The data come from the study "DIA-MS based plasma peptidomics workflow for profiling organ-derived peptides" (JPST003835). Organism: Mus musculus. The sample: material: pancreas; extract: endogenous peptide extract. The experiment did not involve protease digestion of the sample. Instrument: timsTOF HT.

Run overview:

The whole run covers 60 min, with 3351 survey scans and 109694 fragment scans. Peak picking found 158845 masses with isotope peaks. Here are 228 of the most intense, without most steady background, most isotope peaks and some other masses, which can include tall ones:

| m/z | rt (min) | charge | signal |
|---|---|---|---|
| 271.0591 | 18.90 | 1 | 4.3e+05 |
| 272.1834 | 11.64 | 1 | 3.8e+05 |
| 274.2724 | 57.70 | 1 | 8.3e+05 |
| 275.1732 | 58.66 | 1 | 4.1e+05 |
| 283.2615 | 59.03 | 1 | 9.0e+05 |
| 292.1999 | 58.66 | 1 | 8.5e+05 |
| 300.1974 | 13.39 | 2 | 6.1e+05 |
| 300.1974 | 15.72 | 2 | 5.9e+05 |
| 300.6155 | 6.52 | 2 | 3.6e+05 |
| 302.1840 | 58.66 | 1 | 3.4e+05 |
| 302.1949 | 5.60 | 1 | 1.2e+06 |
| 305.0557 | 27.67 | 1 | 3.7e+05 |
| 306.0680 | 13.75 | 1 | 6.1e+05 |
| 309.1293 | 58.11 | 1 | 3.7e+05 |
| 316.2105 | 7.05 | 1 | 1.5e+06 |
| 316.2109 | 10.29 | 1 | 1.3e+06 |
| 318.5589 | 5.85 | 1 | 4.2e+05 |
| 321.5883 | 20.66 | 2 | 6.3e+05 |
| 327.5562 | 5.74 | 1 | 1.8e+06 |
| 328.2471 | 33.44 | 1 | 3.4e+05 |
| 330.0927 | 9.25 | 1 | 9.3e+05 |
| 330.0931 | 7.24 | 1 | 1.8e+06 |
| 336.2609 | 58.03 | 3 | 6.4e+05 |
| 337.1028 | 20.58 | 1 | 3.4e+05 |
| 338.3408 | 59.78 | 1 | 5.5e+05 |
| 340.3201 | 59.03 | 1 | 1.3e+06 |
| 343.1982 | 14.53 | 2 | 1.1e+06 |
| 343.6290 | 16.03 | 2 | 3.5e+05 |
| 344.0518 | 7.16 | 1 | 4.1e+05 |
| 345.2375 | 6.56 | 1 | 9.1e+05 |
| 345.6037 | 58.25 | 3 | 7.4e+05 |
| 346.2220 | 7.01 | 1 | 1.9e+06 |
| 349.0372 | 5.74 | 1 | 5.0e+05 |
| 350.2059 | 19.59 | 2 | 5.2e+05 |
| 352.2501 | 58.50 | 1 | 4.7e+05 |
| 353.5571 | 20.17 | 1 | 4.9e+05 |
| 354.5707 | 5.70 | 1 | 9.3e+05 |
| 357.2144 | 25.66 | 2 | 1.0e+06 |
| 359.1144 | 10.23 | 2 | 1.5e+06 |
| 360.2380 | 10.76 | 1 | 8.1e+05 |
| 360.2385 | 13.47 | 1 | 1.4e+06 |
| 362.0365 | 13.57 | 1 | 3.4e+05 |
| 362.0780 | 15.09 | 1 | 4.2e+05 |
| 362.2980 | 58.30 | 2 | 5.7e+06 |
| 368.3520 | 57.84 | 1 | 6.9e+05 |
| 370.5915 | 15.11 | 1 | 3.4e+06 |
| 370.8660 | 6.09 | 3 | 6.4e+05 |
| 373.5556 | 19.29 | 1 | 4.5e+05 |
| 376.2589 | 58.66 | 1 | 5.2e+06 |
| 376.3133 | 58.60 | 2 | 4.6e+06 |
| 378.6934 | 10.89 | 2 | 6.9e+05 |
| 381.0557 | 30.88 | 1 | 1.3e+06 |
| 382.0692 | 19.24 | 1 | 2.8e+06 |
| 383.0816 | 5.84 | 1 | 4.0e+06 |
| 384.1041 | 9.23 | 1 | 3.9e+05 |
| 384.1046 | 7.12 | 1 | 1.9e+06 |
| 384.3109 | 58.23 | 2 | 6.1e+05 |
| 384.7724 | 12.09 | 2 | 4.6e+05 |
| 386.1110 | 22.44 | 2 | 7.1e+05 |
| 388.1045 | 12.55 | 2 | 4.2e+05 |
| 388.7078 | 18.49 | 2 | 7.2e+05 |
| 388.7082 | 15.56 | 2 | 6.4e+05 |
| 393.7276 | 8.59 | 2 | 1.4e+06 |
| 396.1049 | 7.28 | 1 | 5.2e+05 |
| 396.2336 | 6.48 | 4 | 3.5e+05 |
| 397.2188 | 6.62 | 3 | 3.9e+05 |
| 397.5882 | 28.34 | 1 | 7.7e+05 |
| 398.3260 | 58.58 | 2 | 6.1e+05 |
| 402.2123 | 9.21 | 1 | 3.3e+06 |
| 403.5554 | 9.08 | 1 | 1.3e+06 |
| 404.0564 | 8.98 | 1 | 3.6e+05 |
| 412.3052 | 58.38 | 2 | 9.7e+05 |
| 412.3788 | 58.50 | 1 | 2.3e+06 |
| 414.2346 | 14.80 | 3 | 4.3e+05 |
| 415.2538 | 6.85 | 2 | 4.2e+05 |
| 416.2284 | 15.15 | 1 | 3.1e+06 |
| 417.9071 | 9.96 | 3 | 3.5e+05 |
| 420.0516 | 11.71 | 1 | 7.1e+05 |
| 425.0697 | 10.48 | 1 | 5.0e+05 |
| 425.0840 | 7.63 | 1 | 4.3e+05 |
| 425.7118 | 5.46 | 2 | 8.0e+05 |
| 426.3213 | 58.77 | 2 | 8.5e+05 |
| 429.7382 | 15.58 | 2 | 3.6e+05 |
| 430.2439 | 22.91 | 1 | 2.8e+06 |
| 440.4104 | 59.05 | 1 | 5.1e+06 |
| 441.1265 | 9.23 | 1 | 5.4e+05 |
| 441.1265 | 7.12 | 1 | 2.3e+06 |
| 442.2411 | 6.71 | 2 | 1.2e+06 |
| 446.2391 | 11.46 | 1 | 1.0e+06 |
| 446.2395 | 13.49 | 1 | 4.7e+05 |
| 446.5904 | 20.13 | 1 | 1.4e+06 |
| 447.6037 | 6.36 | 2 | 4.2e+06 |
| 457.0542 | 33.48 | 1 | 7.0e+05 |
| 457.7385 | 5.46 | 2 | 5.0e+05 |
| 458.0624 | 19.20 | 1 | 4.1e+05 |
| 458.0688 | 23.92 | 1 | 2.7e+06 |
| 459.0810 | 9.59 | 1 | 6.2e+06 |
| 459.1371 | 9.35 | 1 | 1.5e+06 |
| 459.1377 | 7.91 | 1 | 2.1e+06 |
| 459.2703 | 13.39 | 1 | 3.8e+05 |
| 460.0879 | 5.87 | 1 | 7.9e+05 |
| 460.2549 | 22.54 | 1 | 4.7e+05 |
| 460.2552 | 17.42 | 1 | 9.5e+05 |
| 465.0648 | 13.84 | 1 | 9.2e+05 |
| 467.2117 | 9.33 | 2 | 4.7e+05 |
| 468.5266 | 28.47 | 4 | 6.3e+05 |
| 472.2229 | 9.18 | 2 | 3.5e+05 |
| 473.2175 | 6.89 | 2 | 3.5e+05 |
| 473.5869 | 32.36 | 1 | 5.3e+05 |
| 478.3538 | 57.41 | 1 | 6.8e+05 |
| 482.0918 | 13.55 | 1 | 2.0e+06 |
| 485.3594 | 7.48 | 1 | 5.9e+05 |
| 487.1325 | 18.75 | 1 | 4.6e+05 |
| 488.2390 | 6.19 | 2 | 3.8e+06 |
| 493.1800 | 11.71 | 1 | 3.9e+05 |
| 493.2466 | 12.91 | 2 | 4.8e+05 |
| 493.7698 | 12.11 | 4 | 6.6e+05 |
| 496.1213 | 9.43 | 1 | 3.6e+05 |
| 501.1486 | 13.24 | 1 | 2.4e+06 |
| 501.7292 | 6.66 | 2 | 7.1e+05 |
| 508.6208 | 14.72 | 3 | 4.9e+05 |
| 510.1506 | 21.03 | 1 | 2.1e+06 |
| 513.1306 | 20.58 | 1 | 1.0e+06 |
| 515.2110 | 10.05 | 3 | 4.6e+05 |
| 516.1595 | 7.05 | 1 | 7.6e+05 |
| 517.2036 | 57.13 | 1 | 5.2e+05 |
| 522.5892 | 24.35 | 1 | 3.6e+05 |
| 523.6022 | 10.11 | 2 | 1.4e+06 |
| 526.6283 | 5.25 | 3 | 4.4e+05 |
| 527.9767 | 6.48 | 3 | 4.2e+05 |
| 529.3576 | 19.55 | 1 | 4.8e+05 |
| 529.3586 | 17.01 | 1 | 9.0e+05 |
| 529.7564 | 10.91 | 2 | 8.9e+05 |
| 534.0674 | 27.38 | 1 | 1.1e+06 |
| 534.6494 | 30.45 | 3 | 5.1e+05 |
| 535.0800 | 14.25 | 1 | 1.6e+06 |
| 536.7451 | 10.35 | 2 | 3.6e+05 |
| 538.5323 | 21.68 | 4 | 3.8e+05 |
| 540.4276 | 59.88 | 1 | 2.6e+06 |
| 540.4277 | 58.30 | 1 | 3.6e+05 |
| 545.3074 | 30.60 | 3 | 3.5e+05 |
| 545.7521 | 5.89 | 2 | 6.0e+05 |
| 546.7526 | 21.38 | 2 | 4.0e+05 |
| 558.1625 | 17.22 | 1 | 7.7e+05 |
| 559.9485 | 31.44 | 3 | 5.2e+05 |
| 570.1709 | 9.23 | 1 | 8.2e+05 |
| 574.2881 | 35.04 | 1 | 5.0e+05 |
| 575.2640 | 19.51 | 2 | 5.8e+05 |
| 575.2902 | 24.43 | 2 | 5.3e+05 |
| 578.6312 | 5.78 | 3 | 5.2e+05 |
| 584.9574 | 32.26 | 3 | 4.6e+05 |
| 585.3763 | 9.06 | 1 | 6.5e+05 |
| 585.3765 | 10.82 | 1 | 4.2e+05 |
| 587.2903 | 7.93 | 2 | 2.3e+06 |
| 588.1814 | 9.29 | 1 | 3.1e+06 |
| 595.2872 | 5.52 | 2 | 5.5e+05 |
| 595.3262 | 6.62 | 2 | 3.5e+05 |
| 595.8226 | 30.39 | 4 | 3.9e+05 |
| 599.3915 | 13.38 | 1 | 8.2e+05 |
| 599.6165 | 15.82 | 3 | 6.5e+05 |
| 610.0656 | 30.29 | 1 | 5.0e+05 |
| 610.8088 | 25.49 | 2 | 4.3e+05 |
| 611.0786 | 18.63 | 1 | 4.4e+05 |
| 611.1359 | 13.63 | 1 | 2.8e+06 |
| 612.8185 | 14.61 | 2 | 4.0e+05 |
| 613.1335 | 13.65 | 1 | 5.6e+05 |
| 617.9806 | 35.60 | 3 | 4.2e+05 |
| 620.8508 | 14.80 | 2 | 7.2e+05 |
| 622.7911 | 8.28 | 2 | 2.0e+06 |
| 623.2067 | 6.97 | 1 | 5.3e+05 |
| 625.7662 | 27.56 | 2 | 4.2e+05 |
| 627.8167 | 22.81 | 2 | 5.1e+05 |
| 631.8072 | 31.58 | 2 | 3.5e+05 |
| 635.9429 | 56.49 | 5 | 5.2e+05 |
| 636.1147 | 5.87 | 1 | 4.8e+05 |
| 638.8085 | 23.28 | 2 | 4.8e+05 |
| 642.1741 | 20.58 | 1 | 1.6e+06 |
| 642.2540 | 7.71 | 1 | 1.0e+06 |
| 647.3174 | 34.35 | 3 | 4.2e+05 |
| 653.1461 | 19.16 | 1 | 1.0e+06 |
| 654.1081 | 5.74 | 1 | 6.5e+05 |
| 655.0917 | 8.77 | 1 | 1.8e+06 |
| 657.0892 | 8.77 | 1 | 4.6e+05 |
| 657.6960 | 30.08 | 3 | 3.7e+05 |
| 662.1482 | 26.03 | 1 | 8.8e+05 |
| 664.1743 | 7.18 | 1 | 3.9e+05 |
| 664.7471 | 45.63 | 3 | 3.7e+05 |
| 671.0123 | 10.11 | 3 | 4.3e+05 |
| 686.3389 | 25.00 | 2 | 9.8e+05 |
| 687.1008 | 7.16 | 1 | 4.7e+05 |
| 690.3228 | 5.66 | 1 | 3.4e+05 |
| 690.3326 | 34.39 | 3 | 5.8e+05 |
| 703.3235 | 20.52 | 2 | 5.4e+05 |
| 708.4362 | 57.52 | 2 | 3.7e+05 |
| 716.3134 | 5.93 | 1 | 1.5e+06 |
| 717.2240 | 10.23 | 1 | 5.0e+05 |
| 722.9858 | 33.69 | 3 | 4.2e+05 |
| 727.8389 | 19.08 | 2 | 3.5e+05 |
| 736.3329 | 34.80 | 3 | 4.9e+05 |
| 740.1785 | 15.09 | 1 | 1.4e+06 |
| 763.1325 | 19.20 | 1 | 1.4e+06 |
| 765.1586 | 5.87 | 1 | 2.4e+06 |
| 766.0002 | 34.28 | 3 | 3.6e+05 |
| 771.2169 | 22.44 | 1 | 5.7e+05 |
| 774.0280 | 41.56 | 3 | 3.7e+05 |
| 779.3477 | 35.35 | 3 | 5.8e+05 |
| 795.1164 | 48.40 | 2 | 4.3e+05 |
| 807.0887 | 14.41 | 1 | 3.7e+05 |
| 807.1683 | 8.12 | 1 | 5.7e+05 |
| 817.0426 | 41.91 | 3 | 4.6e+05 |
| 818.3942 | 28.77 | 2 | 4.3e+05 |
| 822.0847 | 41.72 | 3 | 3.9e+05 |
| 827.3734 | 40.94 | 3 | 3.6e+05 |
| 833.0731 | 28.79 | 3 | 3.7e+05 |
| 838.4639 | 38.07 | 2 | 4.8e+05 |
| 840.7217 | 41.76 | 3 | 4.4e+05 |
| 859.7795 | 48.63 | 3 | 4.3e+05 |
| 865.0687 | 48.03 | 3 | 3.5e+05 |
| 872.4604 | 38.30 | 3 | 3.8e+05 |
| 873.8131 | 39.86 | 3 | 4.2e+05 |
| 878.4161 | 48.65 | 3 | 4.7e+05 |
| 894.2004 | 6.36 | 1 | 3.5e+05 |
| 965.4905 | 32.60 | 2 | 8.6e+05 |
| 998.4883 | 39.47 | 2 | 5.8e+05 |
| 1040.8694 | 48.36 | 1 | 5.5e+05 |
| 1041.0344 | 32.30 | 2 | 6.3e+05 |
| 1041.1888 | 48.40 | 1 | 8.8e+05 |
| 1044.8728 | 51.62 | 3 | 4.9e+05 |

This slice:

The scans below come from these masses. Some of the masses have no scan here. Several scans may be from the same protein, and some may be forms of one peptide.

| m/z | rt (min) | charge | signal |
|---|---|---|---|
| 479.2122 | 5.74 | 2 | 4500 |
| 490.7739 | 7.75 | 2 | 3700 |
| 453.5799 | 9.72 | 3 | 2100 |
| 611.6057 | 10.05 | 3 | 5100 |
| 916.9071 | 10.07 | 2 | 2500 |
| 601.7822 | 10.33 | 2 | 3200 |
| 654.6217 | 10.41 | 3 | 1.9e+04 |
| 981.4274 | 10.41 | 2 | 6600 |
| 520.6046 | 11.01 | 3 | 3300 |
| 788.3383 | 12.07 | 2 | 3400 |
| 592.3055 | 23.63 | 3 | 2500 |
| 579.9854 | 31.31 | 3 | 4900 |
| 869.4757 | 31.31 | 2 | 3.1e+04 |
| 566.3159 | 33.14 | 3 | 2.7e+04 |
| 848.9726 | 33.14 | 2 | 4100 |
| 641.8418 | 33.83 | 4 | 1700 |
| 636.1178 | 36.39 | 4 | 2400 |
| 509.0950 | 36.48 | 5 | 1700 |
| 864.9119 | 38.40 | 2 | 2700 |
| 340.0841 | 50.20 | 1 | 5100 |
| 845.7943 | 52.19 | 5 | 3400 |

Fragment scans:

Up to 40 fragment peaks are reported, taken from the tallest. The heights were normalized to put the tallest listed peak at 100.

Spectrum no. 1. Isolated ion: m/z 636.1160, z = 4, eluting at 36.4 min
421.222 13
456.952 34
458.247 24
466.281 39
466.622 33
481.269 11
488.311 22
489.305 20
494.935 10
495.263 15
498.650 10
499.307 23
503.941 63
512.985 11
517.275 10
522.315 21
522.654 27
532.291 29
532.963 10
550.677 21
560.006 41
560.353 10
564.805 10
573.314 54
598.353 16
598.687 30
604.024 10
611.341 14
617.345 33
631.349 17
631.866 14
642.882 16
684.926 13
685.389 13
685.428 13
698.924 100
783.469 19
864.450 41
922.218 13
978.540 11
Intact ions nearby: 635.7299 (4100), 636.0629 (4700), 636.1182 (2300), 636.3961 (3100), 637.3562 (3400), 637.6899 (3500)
What it could be:
- ETRKRKGLKEGIPALDNFLDKL - 60%
- other - 40%
Source protein: Elongation factor 2 (Eef2, P58252), if the peptide is right
Fragment matches:
421.222 13 ?
456.952 34 ?
458.247 24 ?
466.281 39 b12^3
466.622 33 ?
481.269 11 ?
488.311 22 y4
489.305 20 ?
494.935 10 ?
495.263 15 ?
498.650 10 ?
499.307 23 ?
503.941 63 ?
512.985 11 ?
517.275 10 ?
522.315 21 b14^3
522.654 27 b14^3 isotope
532.291 29 ?
532.963 10 ?
550.677 21 ?
560.006 41 b15^3
560.353 10 ?
564.805 10 y10-NH3^2
573.314 54 y10^2
598.353 16 b16^3
598.687 30 b16^3 isotope
604.024 10 ?
611.341 14 ?
617.345 33 ?
631.349 17 ?
631.866 14 parent-NH3^4
642.882 16 ?
684.926 13 ?
685.389 13 b18^3
685.428 13 ?
698.924 100 b12^2
783.469 19 ?
864.450 41 y7
922.218 13 ?
978.540 11 ?

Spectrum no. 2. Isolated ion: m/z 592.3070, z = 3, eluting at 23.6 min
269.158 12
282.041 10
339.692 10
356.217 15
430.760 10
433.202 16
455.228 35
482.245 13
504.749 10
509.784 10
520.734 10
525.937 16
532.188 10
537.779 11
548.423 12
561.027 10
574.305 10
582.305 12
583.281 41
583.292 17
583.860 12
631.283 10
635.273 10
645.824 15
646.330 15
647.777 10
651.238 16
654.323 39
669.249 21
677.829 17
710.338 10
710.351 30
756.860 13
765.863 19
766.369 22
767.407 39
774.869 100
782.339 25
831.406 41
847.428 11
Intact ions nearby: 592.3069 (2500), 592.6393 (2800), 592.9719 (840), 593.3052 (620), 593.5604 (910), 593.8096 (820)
What it could be:
- IIEESGEHIIAGAGELH - 99%
Source protein: Elongation factor 2 (Eef2, P58252)
Fragment matches:
269.158 12 y2
282.041 10 ?
339.692 10 ?
356.217 15 b3
430.760 10 ?
433.202 16 ?
455.228 35 y4
482.245 13 ?
504.749 10 b9^2
509.784 10 ?
520.734 10 ?
525.937 16 ?
532.188 10 ?
537.779 11 ?
548.423 12 ?
561.027 10 ?
574.305 10 ?
582.305 12 ?
583.281 41 y6
583.292 17 ?
583.860 12 ?
631.283 10 ?
635.273 10 ?
645.824 15 y13^2
646.330 15 y13^2 isotope
647.777 10 ?
651.238 16 ?
654.323 39 y7
669.249 21 ?
677.829 17 ?
710.338 10 ?
710.351 30 y14^2
756.860 13 ?
765.863 19 y15-H2O^2
766.369 22 y15-H2O^2 isotope
767.407 39 y8
774.869 100 y15^2
782.339 25 ?
831.406 41 y16^2
847.428 11 ?

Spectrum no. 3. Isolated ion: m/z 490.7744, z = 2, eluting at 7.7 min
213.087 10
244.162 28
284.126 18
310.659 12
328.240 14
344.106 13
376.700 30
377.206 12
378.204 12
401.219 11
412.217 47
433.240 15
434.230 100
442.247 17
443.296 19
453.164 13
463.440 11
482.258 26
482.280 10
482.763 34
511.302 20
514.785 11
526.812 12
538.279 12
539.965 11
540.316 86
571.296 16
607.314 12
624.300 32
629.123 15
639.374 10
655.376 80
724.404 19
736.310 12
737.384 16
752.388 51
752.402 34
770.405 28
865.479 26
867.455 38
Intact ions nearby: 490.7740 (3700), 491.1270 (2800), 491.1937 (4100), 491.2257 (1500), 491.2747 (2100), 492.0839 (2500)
What it could be:
- IPDPDAKKP - 99%
Source protein: Calreticulin (Calr, P14211)
Fragment matches:
213.087 10 int. PD
244.162 28 y2
284.126 18 ?
310.659 12 ?
328.240 14 ?
344.106 13 ?
376.700 30 y7-H2O^2
377.206 12 ?
378.204 12 ?
401.219 11 ?
412.217 47 int. PDAK
433.240 15 b8^2
434.230 100 y8^2
442.247 17 ?
443.296 19 y4
453.164 13 ?
463.440 11 ?
482.258 26 parent-NH3^2
482.280 10 ?
482.763 34 ?
511.302 20 ?
514.785 11 ?
526.812 12 ?
538.279 12 ?
539.965 11 ?
540.316 86 y5-H2O
571.296 16 ?
607.314 12 ?
624.300 32 int. PDPDAK
629.123 15 ?
639.374 10 ?
655.376 80 y6
724.404 19 ?
736.310 12 ?
737.384 16 b7
752.388 51 y7-H2O
752.402 34 ?
770.405 28 y7
865.479 26 b8
867.455 38 y8

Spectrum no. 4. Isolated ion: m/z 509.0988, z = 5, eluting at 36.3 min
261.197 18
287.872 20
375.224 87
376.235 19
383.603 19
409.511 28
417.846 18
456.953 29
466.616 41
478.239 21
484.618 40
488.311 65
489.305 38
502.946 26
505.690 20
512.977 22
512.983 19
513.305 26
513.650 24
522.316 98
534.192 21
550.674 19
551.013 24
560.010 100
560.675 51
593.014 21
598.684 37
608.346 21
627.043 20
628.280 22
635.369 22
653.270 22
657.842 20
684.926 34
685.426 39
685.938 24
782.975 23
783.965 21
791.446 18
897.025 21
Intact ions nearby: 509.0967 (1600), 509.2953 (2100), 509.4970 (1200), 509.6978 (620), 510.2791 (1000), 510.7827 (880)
What it could be:
- ETRKRKGLKEGIPALDNFLDKL - 90%
Source protein: Elongation factor 2 (Eef2, P58252)
Fragment matches:
261.197 18 ?
287.872 20 ?
375.224 87 y3
376.235 19 ?
383.603 19 ?
409.511 28 ?
417.846 18 ?
456.953 29 ?
466.616 41 ?
478.239 21 ?
484.618 40 ?
488.311 65 y4
489.305 38 ?
502.946 26 ?
505.690 20 parent-NH3^5
512.977 22 ?
512.983 19 ?
513.305 26 ?
513.650 24 ?
522.316 98 b14^3
534.192 21 ?
550.674 19 ?
551.013 24 ?
560.010 100 b15^3
560.675 51 ?
593.014 21 ?
598.684 37 ?
608.346 21 ?
627.043 20 ?
628.280 22 ?
635.369 22 y5
653.270 22 ?
657.842 20 ?
684.926 34 ?
685.426 39 ?
685.938 24 ?
782.975 23 b14^2
783.965 21 ?
791.446 18 ?
897.025 21 b16^2

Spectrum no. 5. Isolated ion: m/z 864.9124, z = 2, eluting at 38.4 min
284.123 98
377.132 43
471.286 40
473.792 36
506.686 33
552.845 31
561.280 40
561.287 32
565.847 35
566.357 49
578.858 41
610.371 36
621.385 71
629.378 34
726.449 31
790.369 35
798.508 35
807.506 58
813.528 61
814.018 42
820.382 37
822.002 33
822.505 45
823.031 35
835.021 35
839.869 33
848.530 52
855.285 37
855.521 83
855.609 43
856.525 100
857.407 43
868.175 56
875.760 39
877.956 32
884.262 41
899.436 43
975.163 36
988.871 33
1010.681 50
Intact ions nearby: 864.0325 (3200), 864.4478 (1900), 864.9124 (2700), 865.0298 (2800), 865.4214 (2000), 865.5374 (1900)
What it could be:
- DPAIYFKEQFLDGDA - 60%
- other - 40%
Source protein: Calreticulin (Calr, P14211), if the peptide is right
Fragment matches:
284.123 98 b3
377.132 43 y4
471.286 40 ?
473.792 36 ?
506.686 33 ?
552.845 31 ?
561.280 40 ?
561.287 32 ?
565.847 35 ?
566.357 49 ?
578.858 41 ?
610.371 36 ?
621.385 71 ?
629.378 34 ?
726.449 31 ?
790.369 35 ?
798.508 35 ?
807.506 58 ?
813.528 61 ?
814.018 42 ?
820.382 37 b14^2
822.002 33 ?
822.505 45 ?
823.031 35 ?
835.021 35 ?
839.869 33 ?
848.530 52 ?
855.285 37 ?
855.521 83 ?
855.609 43 ?
856.525 100 ?
857.407 43 ?
868.175 56 ?
875.760 39 ?
877.956 32 ?
884.262 41 ?
899.436 43 ?
975.163 36 ?
988.871 33 ?
1010.681 50 ?

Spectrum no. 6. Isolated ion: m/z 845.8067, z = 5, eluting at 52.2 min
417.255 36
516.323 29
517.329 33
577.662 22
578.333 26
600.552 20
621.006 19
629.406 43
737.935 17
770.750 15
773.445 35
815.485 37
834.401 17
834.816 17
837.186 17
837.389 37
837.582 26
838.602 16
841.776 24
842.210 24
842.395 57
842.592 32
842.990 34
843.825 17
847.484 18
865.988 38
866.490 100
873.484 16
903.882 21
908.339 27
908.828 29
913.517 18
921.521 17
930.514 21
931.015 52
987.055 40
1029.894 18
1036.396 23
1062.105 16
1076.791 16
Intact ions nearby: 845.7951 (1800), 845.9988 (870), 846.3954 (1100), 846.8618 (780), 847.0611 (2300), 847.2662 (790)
What it could be: unidentified

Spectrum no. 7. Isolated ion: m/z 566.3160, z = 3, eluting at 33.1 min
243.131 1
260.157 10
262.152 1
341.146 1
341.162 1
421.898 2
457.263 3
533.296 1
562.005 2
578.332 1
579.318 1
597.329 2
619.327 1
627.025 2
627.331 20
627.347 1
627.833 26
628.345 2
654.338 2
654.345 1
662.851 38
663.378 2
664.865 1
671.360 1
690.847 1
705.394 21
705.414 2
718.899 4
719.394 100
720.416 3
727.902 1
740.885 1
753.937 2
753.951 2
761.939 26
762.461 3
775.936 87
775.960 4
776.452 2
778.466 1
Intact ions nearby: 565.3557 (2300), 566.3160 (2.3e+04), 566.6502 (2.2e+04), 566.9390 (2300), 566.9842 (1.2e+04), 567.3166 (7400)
What it could be:
- AVMRRWLPAGDALLQ - 90%
Source protein: Elongation factor 2 (Eef2, P58252)
Fragment matches:
243.131 1 y2-NH3
260.157 10 y2
262.152 1 ?
341.146 1 int. PAGD
341.162 1 ?
421.898 2 ?
457.263 3 b7^2
533.296 1 ?
562.005 2 ?
578.332 1 ?
579.318 1 ?
597.329 2 b5-NH3
619.327 1 ?
627.025 2 ?
627.331 20 b11^2
627.347 1 ?
627.833 26 b11^2 isotope
628.345 2 ?
654.338 2 b12-NH3^2
654.345 1 ?
662.851 38 b12^2
663.378 2 ?
664.865 1 ?
671.360 1 ?
690.847 1 ?
705.394 21 ?
705.414 2 ?
718.899 4 ?
719.394 100 b13^2
720.416 3 ?
727.902 1 ?
740.885 1 ?
753.937 2 ?
753.951 2 ?
761.939 26 ?
762.461 3 ?
775.936 87 b14^2
775.960 4 ?
776.452 2 ?
778.466 1 ?

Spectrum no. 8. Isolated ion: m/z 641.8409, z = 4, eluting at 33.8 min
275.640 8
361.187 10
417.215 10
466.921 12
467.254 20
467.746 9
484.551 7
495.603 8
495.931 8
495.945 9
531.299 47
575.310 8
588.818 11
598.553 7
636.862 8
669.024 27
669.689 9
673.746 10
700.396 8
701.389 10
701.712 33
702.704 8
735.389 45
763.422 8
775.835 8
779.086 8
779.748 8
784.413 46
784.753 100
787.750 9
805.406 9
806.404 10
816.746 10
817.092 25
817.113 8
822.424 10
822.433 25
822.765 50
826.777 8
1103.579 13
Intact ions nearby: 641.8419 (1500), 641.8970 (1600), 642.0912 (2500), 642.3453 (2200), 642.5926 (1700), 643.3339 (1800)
What it could be:
- VNFTVDQIRAIMDKKANIRNMS - 90%
Source protein: Elongation factor 2 (Eef2, P58252)
Fragment matches:
275.640 8 ?
361.187 10 b3
417.215 10 ?
466.921 12 ?
467.254 20 y8^2
467.746 9 ?
484.551 7 ?
495.603 8 ?
495.931 8 ?
495.945 9 ?
531.299 47 y9^2
575.310 8 ?
588.818 11 y10^2
598.553 7 ?
636.862 8 ?
669.024 27 ?
669.689 9 ?
673.746 10 ?
700.396 8 ?
701.389 10 ?
701.712 33 y18^3
702.704 8 ?
735.389 45 y19^3
763.422 8 ?
775.835 8 ?
779.086 8 ?
779.748 8 ?
784.413 46 y20^3
784.753 100 y20^3 isotope
787.750 9 ?
805.406 9 y7
806.404 10 ?
816.746 10 ?
817.092 25 ?
817.113 8 ?
822.424 10 ?
822.433 25 y21^3
822.765 50 y21^3 isotope
826.777 8 ?
1103.579 13 ?

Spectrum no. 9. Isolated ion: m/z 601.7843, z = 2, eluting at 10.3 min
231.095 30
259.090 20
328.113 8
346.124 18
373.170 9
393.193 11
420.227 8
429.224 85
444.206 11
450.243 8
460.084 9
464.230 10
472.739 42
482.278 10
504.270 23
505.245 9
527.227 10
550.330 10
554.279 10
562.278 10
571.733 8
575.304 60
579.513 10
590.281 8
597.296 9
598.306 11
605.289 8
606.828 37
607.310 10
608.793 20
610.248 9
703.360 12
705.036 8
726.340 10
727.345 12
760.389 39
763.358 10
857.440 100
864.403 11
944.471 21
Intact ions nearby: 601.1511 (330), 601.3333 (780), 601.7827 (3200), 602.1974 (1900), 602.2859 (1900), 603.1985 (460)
What it could be:
- EESPGQAKDEL - 99%
Source protein: Calreticulin (Calr, P14211)
Fragment matches:
231.095 30 a2
259.090 20 b2
328.113 8 b3-H2O
346.124 18 b3
373.170 9 int. KDE
393.193 11 ?
420.227 8 ?
429.224 85 y8^2
444.206 11 ?
450.243 8 ?
460.084 9 ?
464.230 10 y9-NH3^2
472.739 42 y9^2
482.278 10 ?
504.270 23 y4
505.245 9 ?
527.227 10 b10-H2O^2
550.330 10 ?
554.279 10 ?
562.278 10 ?
571.733 8 ?
575.304 60 y5
579.513 10 ?
590.281 8 ?
597.296 9 int. PGQAKD
598.306 11 ?
605.289 8 ?
606.828 37 ?
607.310 10 ?
608.793 20 ?
610.248 9 b6-H2O
703.360 12 y6
705.036 8 ?
726.340 10 ?
727.345 12 ?
760.389 39 y7
763.358 10 ?
857.440 100 y8
864.403 11 ?
944.471 21 y9

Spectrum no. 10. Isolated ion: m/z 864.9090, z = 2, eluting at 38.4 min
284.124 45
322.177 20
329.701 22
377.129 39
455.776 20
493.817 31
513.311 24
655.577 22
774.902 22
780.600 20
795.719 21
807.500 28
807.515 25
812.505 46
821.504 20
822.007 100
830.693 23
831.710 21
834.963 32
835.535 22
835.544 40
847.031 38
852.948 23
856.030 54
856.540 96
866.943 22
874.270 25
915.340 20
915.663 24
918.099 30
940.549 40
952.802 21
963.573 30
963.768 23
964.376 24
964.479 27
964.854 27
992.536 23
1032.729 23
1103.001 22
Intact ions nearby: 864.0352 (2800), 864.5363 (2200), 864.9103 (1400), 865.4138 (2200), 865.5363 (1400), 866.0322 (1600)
What it could be:
- DPAIYFKEQFLDGDA - 60%
- other - 40%
Source protein: Calreticulin (Calr, P14211), if the peptide is right
Fragment matches:
284.124 45 b3
322.177 20 ?
329.701 22 ?
377.129 39 y4
455.776 20 ?
493.817 31 ?
513.311 24 ?
655.577 22 ?
774.902 22 ?
780.600 20 ?
795.719 21 ?
807.500 28 ?
807.515 25 ?
812.505 46 ?
821.504 20 ?
822.007 100 ?
830.693 23 ?
831.710 21 ?
834.963 32 ?
835.535 22 ?
835.544 40 ?
847.031 38 ?
852.948 23 ?
856.030 54 ?
856.540 96 ?
866.943 22 ?
874.270 25 ?
915.340 20 ?
915.663 24 ?
918.099 30 ?
940.549 40 ?
952.802 21 ?
963.573 30 ?
963.768 23 ?
964.376 24 ?
964.479 27 b8
964.854 27 ?
992.536 23 ?
1032.729 23 ?
1103.001 22 ?

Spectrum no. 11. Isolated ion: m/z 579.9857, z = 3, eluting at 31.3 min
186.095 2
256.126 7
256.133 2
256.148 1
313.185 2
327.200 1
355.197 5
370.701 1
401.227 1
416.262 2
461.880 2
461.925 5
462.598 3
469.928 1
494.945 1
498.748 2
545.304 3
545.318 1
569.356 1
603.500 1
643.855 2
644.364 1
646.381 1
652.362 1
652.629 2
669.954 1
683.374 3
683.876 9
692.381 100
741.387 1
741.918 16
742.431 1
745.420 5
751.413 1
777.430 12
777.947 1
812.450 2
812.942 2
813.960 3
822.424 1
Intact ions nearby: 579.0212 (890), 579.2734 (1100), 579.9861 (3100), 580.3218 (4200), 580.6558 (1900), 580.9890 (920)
What it could be:
- [Acetyl]-AAAVPQRAWTVEQLR - 99%
Source protein: Peptidyl-prolyl cis-trans isomerase FKBP3 (Fkbp3, Q62446)
Fragment matches:
186.095 2 ?
256.126 7 b3
256.133 2 ?
256.148 1 ?
313.185 2 ?
327.200 1 a4
355.197 5 b4
370.701 1 ?
401.227 1 ?
416.262 2 y3
461.880 2 ?
461.925 5 ?
462.598 3 ?
469.928 1 ?
494.945 1 y12^3
498.748 2 ?
545.304 3 y4
545.318 1 ?
569.356 1 ?
603.500 1 ?
643.855 2 y10^2
644.364 1 y5
646.381 1 ?
652.362 1 ?
652.629 2 ?
669.954 1 ?
683.374 3 y11-H2O^2
683.876 9 y11-NH3^2
692.381 100 y11^2
741.387 1 ?
741.918 16 y12^2
742.431 1 ?
745.420 5 y6
751.413 1 ?
777.430 12 y13^2
777.947 1 ?
812.450 2 ?
812.942 2 y14^2
813.960 3 ?
822.424 1 ?

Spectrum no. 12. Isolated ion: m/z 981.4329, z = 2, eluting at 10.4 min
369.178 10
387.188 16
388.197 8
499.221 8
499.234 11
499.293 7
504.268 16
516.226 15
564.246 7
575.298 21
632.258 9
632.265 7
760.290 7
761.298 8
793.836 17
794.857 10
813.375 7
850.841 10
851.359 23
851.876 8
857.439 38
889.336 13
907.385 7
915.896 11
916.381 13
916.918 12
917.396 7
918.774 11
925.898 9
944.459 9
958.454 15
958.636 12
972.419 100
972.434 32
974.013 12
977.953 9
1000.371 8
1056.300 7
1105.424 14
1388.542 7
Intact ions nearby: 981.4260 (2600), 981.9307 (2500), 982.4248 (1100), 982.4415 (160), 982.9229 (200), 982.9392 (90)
Against scan 9, the neutral mass is about 759.30 Da heavier. Recurring here: that scan's y4, y5, y8 and y9. Shifted by that mass: that scan's b3 to 1105.424 (b9 here).
What it could be:
- EKEEDEEESPGQAKDEL - 99%
Source protein: Calreticulin (Calr, P14211)
Fragment matches:
369.178 10 b3-H2O
387.188 16 b3
388.197 8 ?
499.221 8 ?
499.234 11 ?
499.293 7 ?
504.268 16 y4
516.226 15 b4
564.246 7 ?
575.298 21 y5
632.258 9 ?
632.265 7 ?
760.290 7 b6
761.298 8 ?
793.836 17 b14^2
794.857 10 ?
813.375 7 ?
850.841 10 ?
851.359 23 b15^2
851.876 8 ?
857.439 38 y8
889.336 13 b7
907.385 7 ?
915.896 11 b16^2
916.381 13 ?
916.918 12 y16^2
917.396 7 ?
918.774 11 ?
925.898 9 ?
944.459 9 y9
958.454 15 ?
958.636 12 ?
972.419 100 parent-H2O^2
972.434 32 ?
974.013 12 ?
977.953 9 ?
1000.371 8 b8-H2O
1056.300 7 ?
1105.424 14 b9
1388.542 7 ?

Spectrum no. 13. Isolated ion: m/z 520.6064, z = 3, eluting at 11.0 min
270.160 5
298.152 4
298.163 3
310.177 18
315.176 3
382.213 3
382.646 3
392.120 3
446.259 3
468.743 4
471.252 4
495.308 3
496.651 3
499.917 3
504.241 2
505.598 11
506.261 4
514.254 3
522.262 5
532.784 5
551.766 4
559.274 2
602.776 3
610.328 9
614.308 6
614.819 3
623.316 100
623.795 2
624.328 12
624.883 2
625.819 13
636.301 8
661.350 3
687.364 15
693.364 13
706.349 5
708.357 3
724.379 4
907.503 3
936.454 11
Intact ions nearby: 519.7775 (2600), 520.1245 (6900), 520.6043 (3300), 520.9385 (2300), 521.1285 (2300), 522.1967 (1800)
What it could be:
- WKPRQIDNPDYK - 90%
Source protein: Calreticulin (Calr, P14211)
Fragment matches:
270.160 5 ?
298.152 4 b2-NH3
298.163 3 ?
310.177 18 y2
315.176 3 ?
382.213 3 ?
382.646 3 ?
392.120 3 ?
446.259 3 ?
468.743 4 ?
471.252 4 ?
495.308 3 int. PRQI
496.651 3 ?
499.917 3 ?
504.241 2 y4-H2O
505.598 11 ?
506.261 4 ?
514.254 3 ?
522.262 5 y4
532.784 5 ?
551.766 4 ?
559.274 2 ?
602.776 3 ?
610.328 9 int. PRQID
614.308 6 y10-H2O^2
614.819 3 ?
623.316 100 y10^2
623.795 2 ?
624.328 12 ?
624.883 2 ?
625.819 13 b10^2
636.301 8 y5
661.350 3 ?
687.364 15 y11^2
693.364 13 ?
706.349 5 ?
708.357 3 ?
724.379 4 int. PRQIDN
907.503 3 ?
936.454 11 ?

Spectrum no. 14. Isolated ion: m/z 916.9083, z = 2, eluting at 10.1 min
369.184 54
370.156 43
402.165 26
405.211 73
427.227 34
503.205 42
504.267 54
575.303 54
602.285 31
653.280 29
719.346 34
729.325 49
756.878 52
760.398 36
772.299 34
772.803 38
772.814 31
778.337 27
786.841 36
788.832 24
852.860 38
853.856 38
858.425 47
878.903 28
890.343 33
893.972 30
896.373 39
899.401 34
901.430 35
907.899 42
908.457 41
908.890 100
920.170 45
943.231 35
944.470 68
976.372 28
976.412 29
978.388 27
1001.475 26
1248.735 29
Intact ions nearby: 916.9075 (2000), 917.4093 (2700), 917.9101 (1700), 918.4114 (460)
Relative to scan 12, this peptide measures about 129.05 Da lighter. The peaks in common include scan 12's y4, y5 and y9. Moved by the same mass, divided by the ion's charge: that scan's b9 to 976.372 (b8 here), b14^2 to 729.325 (b13^2 here), b15^2 to 786.841 (b14^2 here).
What it could be:
- KEEDEEESPGQAKDEL - 99%
Source protein: Calreticulin (Calr, P14211)
Fragment matches:
369.184 54 ?
370.156 43 ?
402.165 26 ?
405.211 73 ?
427.227 34 ?
503.205 42 ?
504.267 54 y4
575.303 54 y5
602.285 31 ?
653.280 29 ?
719.346 34 ?
729.325 49 b13^2
756.878 52 ?
760.398 36 ?
772.299 34 ?
772.803 38 ?
772.814 31 ?
778.337 27 ?
786.841 36 b14^2
788.832 24 ?
852.860 38 y15^2
853.856 38 ?
858.425 47 ?
878.903 28 ?
890.343 33 ?
893.972 30 ?
896.373 39 ?
899.401 34 ?
901.430 35 ?
907.899 42 parent-H2O^2
908.457 41 ?
908.890 100 ?
920.170 45 ?
943.231 35 ?
944.470 68 y9
976.372 28 b8
976.412 29 ?
978.388 27 ?
1001.475 26 ?
1248.735 29 ?

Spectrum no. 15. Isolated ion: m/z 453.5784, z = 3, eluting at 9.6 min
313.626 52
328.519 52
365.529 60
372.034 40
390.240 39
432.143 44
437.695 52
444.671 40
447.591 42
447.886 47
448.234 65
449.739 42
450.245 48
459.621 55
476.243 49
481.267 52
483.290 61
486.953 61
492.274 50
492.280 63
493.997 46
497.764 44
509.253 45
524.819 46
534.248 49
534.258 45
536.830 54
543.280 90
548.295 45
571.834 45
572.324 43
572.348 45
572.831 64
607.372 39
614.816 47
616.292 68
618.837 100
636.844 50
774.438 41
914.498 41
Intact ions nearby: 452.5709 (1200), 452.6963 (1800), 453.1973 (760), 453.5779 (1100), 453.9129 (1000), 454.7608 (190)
What it could be:
- SEDKDKEGKPLL - 60%
- other - 40%
Source protein: Elongation factor 2 (Eef2, P58252), if the peptide is right
Fragment matches:
313.626 52 ?
328.519 52 ?
365.529 60 ?
372.034 40 ?
390.240 39 ?
432.143 44 ?
437.695 52 ?
444.671 40 ?
447.591 42 ?
447.886 47 ?
448.234 65 ?
449.739 42 ?
450.245 48 ?
459.621 55 ?
476.243 49 ?
481.267 52 ?
483.290 61 ?
486.953 61 ?
492.274 50 ?
492.280 63 ?
493.997 46 ?
497.764 44 ?
509.253 45 b9^2
524.819 46 ?
534.248 49 ?
534.258 45 ?
536.830 54 ?
543.280 90 ?
548.295 45 ?
571.834 45 y10^2
572.324 43 ?
572.348 45 ?
572.831 64 ?
607.372 39 ?
614.816 47 ?
616.292 68 ?
618.837 100 ?
636.844 50 ?
774.438 41 ?
914.498 41 ?

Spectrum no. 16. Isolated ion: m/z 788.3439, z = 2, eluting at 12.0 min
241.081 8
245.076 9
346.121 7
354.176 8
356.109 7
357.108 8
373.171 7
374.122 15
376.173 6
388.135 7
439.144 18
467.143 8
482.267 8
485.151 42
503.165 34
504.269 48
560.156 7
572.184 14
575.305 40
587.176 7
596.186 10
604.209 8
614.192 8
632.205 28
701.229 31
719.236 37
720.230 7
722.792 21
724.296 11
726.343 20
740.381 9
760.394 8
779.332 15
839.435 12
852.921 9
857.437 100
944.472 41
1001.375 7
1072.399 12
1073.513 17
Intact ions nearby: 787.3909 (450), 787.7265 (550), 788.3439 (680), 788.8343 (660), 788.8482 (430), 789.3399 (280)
Compared with scan 14, this peptide measures about 257.13 Da lighter. Recurring here: that scan's y4, y5 and y9. Shifted by that mass: scan 14's b8 to 719.236 (b6 here).
What it could be:
- EDEEESPGQAKDEL - 90%
Source protein: Calreticulin (Calr, P14211)
Fragment matches:
241.081 8 ?
245.076 9 b2
346.121 7 a3
354.176 8 int. PGQA
356.109 7 b3-H2O
357.108 8 ?
373.171 7 int. KDE
374.122 15 b3
376.173 6 y3
388.135 7 int. EEE
439.144 18 ?
467.143 8 ?
482.267 8 ?
485.151 42 b4-H2O
503.165 34 b4
504.269 48 y4
560.156 7 ?
572.184 14 ?
575.305 40 y5
587.176 7 ?
596.186 10 ?
604.209 8 a5
614.192 8 b5-H2O
632.205 28 b5
701.229 31 b6-H2O
719.236 37 b6
720.230 7 ?
722.792 21 b13^2
724.296 11 ?
726.343 20 ?
740.381 9 ?
760.394 8 y7
779.332 15 parent-H2O^2
839.435 12 y8-H2O
852.921 9 ?
857.437 100 y8
944.472 41 y9
1001.375 7 b9
1072.399 12 b10
1073.513 17 y10

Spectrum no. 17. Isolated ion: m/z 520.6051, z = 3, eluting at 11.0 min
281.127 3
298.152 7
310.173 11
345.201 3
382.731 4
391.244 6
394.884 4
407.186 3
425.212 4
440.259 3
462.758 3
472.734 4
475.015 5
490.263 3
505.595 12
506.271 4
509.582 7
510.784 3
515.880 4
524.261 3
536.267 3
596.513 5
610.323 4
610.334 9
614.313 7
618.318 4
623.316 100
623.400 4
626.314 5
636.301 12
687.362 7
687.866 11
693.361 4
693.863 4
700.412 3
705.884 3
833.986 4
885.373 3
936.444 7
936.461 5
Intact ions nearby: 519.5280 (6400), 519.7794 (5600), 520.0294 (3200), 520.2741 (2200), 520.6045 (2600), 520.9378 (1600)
Same precursor as scan 13 and at about the same time. Shared peaks include that scan's y2, y5, y10^2 and y11^2.
What it could be:
- WKPRQIDNPDYK - 90%
Source protein: Calreticulin (Calr, P14211)
Fragment matches:
281.127 3 ?
298.152 7 b2-NH3
310.173 11 y2
345.201 3 ?
382.731 4 ?
391.244 6 ?
394.884 4 ?
407.186 3 y3-H2O
425.212 4 ?
440.259 3 ?
462.758 3 b7^2
472.734 4 ?
475.015 5 ?
490.263 3 ?
505.595 12 ?
506.271 4 ?
509.582 7 ?
510.784 3 ?
515.880 4 ?
524.261 3 ?
536.267 3 ?
596.513 5 ?
610.323 4 ?
610.334 9 int. PRQID
614.313 7 y10-H2O^2
618.318 4 ?
623.316 100 y10^2
623.400 4 ?
626.314 5 ?
636.301 12 y5
687.362 7 y11^2
687.866 11 y11^2 isotope
693.361 4 ?
693.863 4 ?
700.412 3 ?
705.884 3 ?
833.986 4 ?
885.373 3 ?
936.444 7 ?
936.461 5 ?

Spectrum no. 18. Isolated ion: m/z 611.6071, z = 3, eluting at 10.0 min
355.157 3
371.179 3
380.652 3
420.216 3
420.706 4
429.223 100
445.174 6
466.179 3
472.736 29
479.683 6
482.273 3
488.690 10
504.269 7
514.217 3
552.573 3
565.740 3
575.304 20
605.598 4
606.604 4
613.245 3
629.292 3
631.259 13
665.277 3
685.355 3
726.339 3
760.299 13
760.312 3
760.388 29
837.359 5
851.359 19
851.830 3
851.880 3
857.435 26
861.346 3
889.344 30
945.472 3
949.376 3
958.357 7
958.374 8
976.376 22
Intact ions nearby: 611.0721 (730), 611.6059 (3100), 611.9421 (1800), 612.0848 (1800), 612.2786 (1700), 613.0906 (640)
Same neutral mass as scan 14, at another charge and at about the same time. The peaks in common include that scan's b8, y4 and y5.
What it could be:
- KEEDEEESPGQAKDEL - 99%
Source protein: Calreticulin (Calr, P14211)
Fragment matches:
355.157 3 ?
371.179 3 ?
380.652 3 b6^2
420.216 3 y8-H2O^2
420.706 4 y8-NH3^2
429.223 100 y8^2
445.174 6 b7^2
466.179 3 ?
472.736 29 y9^2
479.683 6 b8-H2O^2
482.273 3 int. PGQAK
488.690 10 b8^2
504.269 7 y4
514.217 3 ?
552.573 3 ?
565.740 3 ?
575.304 20 y5
605.598 4 parent-H2O^3
606.604 4 ?
613.245 3 b5-H2O
629.292 3 ?
631.259 13 b5
665.277 3 b12^2
685.355 3 y6-H2O
726.339 3 ?
760.299 13 b6
760.312 3 ?
760.388 29 y7
837.359 5 ?
851.359 19 b15^2
851.830 3 ?
851.880 3 ?
857.435 26 y8
861.346 3 a7
889.344 30 b7
945.472 3 ?
949.376 3 ?
958.357 7 b8-H2O
958.374 8 ?
976.376 22 b8

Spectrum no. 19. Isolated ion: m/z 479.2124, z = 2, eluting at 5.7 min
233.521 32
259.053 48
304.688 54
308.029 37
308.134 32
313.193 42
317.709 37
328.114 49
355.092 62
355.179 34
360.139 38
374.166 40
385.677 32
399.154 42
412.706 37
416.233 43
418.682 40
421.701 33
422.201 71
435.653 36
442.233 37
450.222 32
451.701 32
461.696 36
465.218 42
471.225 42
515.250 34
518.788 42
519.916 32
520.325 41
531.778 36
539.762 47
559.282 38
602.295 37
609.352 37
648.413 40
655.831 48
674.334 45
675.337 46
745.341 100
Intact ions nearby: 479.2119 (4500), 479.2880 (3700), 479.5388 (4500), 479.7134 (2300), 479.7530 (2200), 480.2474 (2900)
What it could be:
- DPDAAKPED - 99%
Source protein: Calreticulin (Calr, P14211)
Fragment matches:
233.521 32 ?
259.053 48 ?
304.688 54 ?
308.029 37 ?
308.134 32 ?
313.193 42 ?
317.709 37 ?
328.114 49 b3
355.092 62 ?
355.179 34 ?
360.139 38 y3
374.166 40 ?
385.677 32 ?
399.154 42 b4
412.706 37 ?
416.233 43 ?
418.682 40 ?
421.701 33 y8^2
422.201 71 ?
435.653 36 ?
442.233 37 ?
450.222 32 ?
451.701 32 ?
461.696 36 ?
465.218 42 ?
471.225 42 ?
515.250 34 ?
518.788 42 ?
519.916 32 ?
520.325 41 ?
531.778 36 ?
539.762 47 ?
559.282 38 y5
602.295 37 ?
609.352 37 ?
648.413 40 ?
655.831 48 ?
674.334 45 ?
675.337 46 ?
745.341 100 y7

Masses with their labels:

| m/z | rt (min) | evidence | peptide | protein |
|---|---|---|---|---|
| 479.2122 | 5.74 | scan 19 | DPDAAKPED | Calr |
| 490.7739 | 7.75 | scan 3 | IPDPDAKKP | Calr |
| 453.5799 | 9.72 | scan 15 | SEDKDKEGKPLL (uncertain) | Eef2, if the peptide is right |
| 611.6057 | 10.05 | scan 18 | KEEDEEESPGQAKDEL | Calr |
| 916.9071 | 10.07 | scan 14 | KEEDEEESPGQAKDEL | Calr |
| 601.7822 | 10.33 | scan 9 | EESPGQAKDEL | Calr |
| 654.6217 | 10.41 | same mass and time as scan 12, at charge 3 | EKEEDEEESPGQAKDEL | Calr |
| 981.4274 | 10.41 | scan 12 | EKEEDEEESPGQAKDEL | Calr |
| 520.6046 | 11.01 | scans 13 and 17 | WKPRQIDNPDYK | Calr |
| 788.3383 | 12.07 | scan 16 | EDEEESPGQAKDEL | Calr |
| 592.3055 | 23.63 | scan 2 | IIEESGEHIIAGAGELH | Eef2 |
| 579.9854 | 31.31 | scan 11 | [Acetyl]-AAAVPQRAWTVEQLR | Fkbp3 |
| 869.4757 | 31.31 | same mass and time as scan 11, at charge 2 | [Acetyl]-AAAVPQRAWTVEQLR | Fkbp3 |
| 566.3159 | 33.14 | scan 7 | AVMRRWLPAGDALLQ | Eef2 |
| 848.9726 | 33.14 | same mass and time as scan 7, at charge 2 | AVMRRWLPAGDALLQ | Eef2 |
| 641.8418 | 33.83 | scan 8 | VNFTVDQIRAIMDKKANIRNMS | Eef2 |
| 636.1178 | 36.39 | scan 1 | ETRKRKGLKEGIPALDNFLDKL (uncertain) | Eef2, if the peptide is right |
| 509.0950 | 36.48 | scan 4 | ETRKRKGLKEGIPALDNFLDKL | Eef2 |
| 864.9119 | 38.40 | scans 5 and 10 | DPAIYFKEQFLDGDA (uncertain) | Calr, if the peptide is right |
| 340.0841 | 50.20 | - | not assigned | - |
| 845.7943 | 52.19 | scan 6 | not assigned | - |

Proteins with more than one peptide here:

- Scans 2, 4, 7 and 8: 4 peptides of Elongation factor 2 (Eef2, P58252). These scans cover residues 2-23, 338-352, 537-553 and 837-858 of its 858 residues. Scans 1 and 15 may belong here too.
- Scans 3, 9, 12, 13, 14, 16, 17, 18 and 19: 7 peptides of Calreticulin (Calr, P14211). These scans cover residues 210-218, 242-250, 275-286 and 400-416 of its 416 residues. Scans 5 and 10 may belong here too.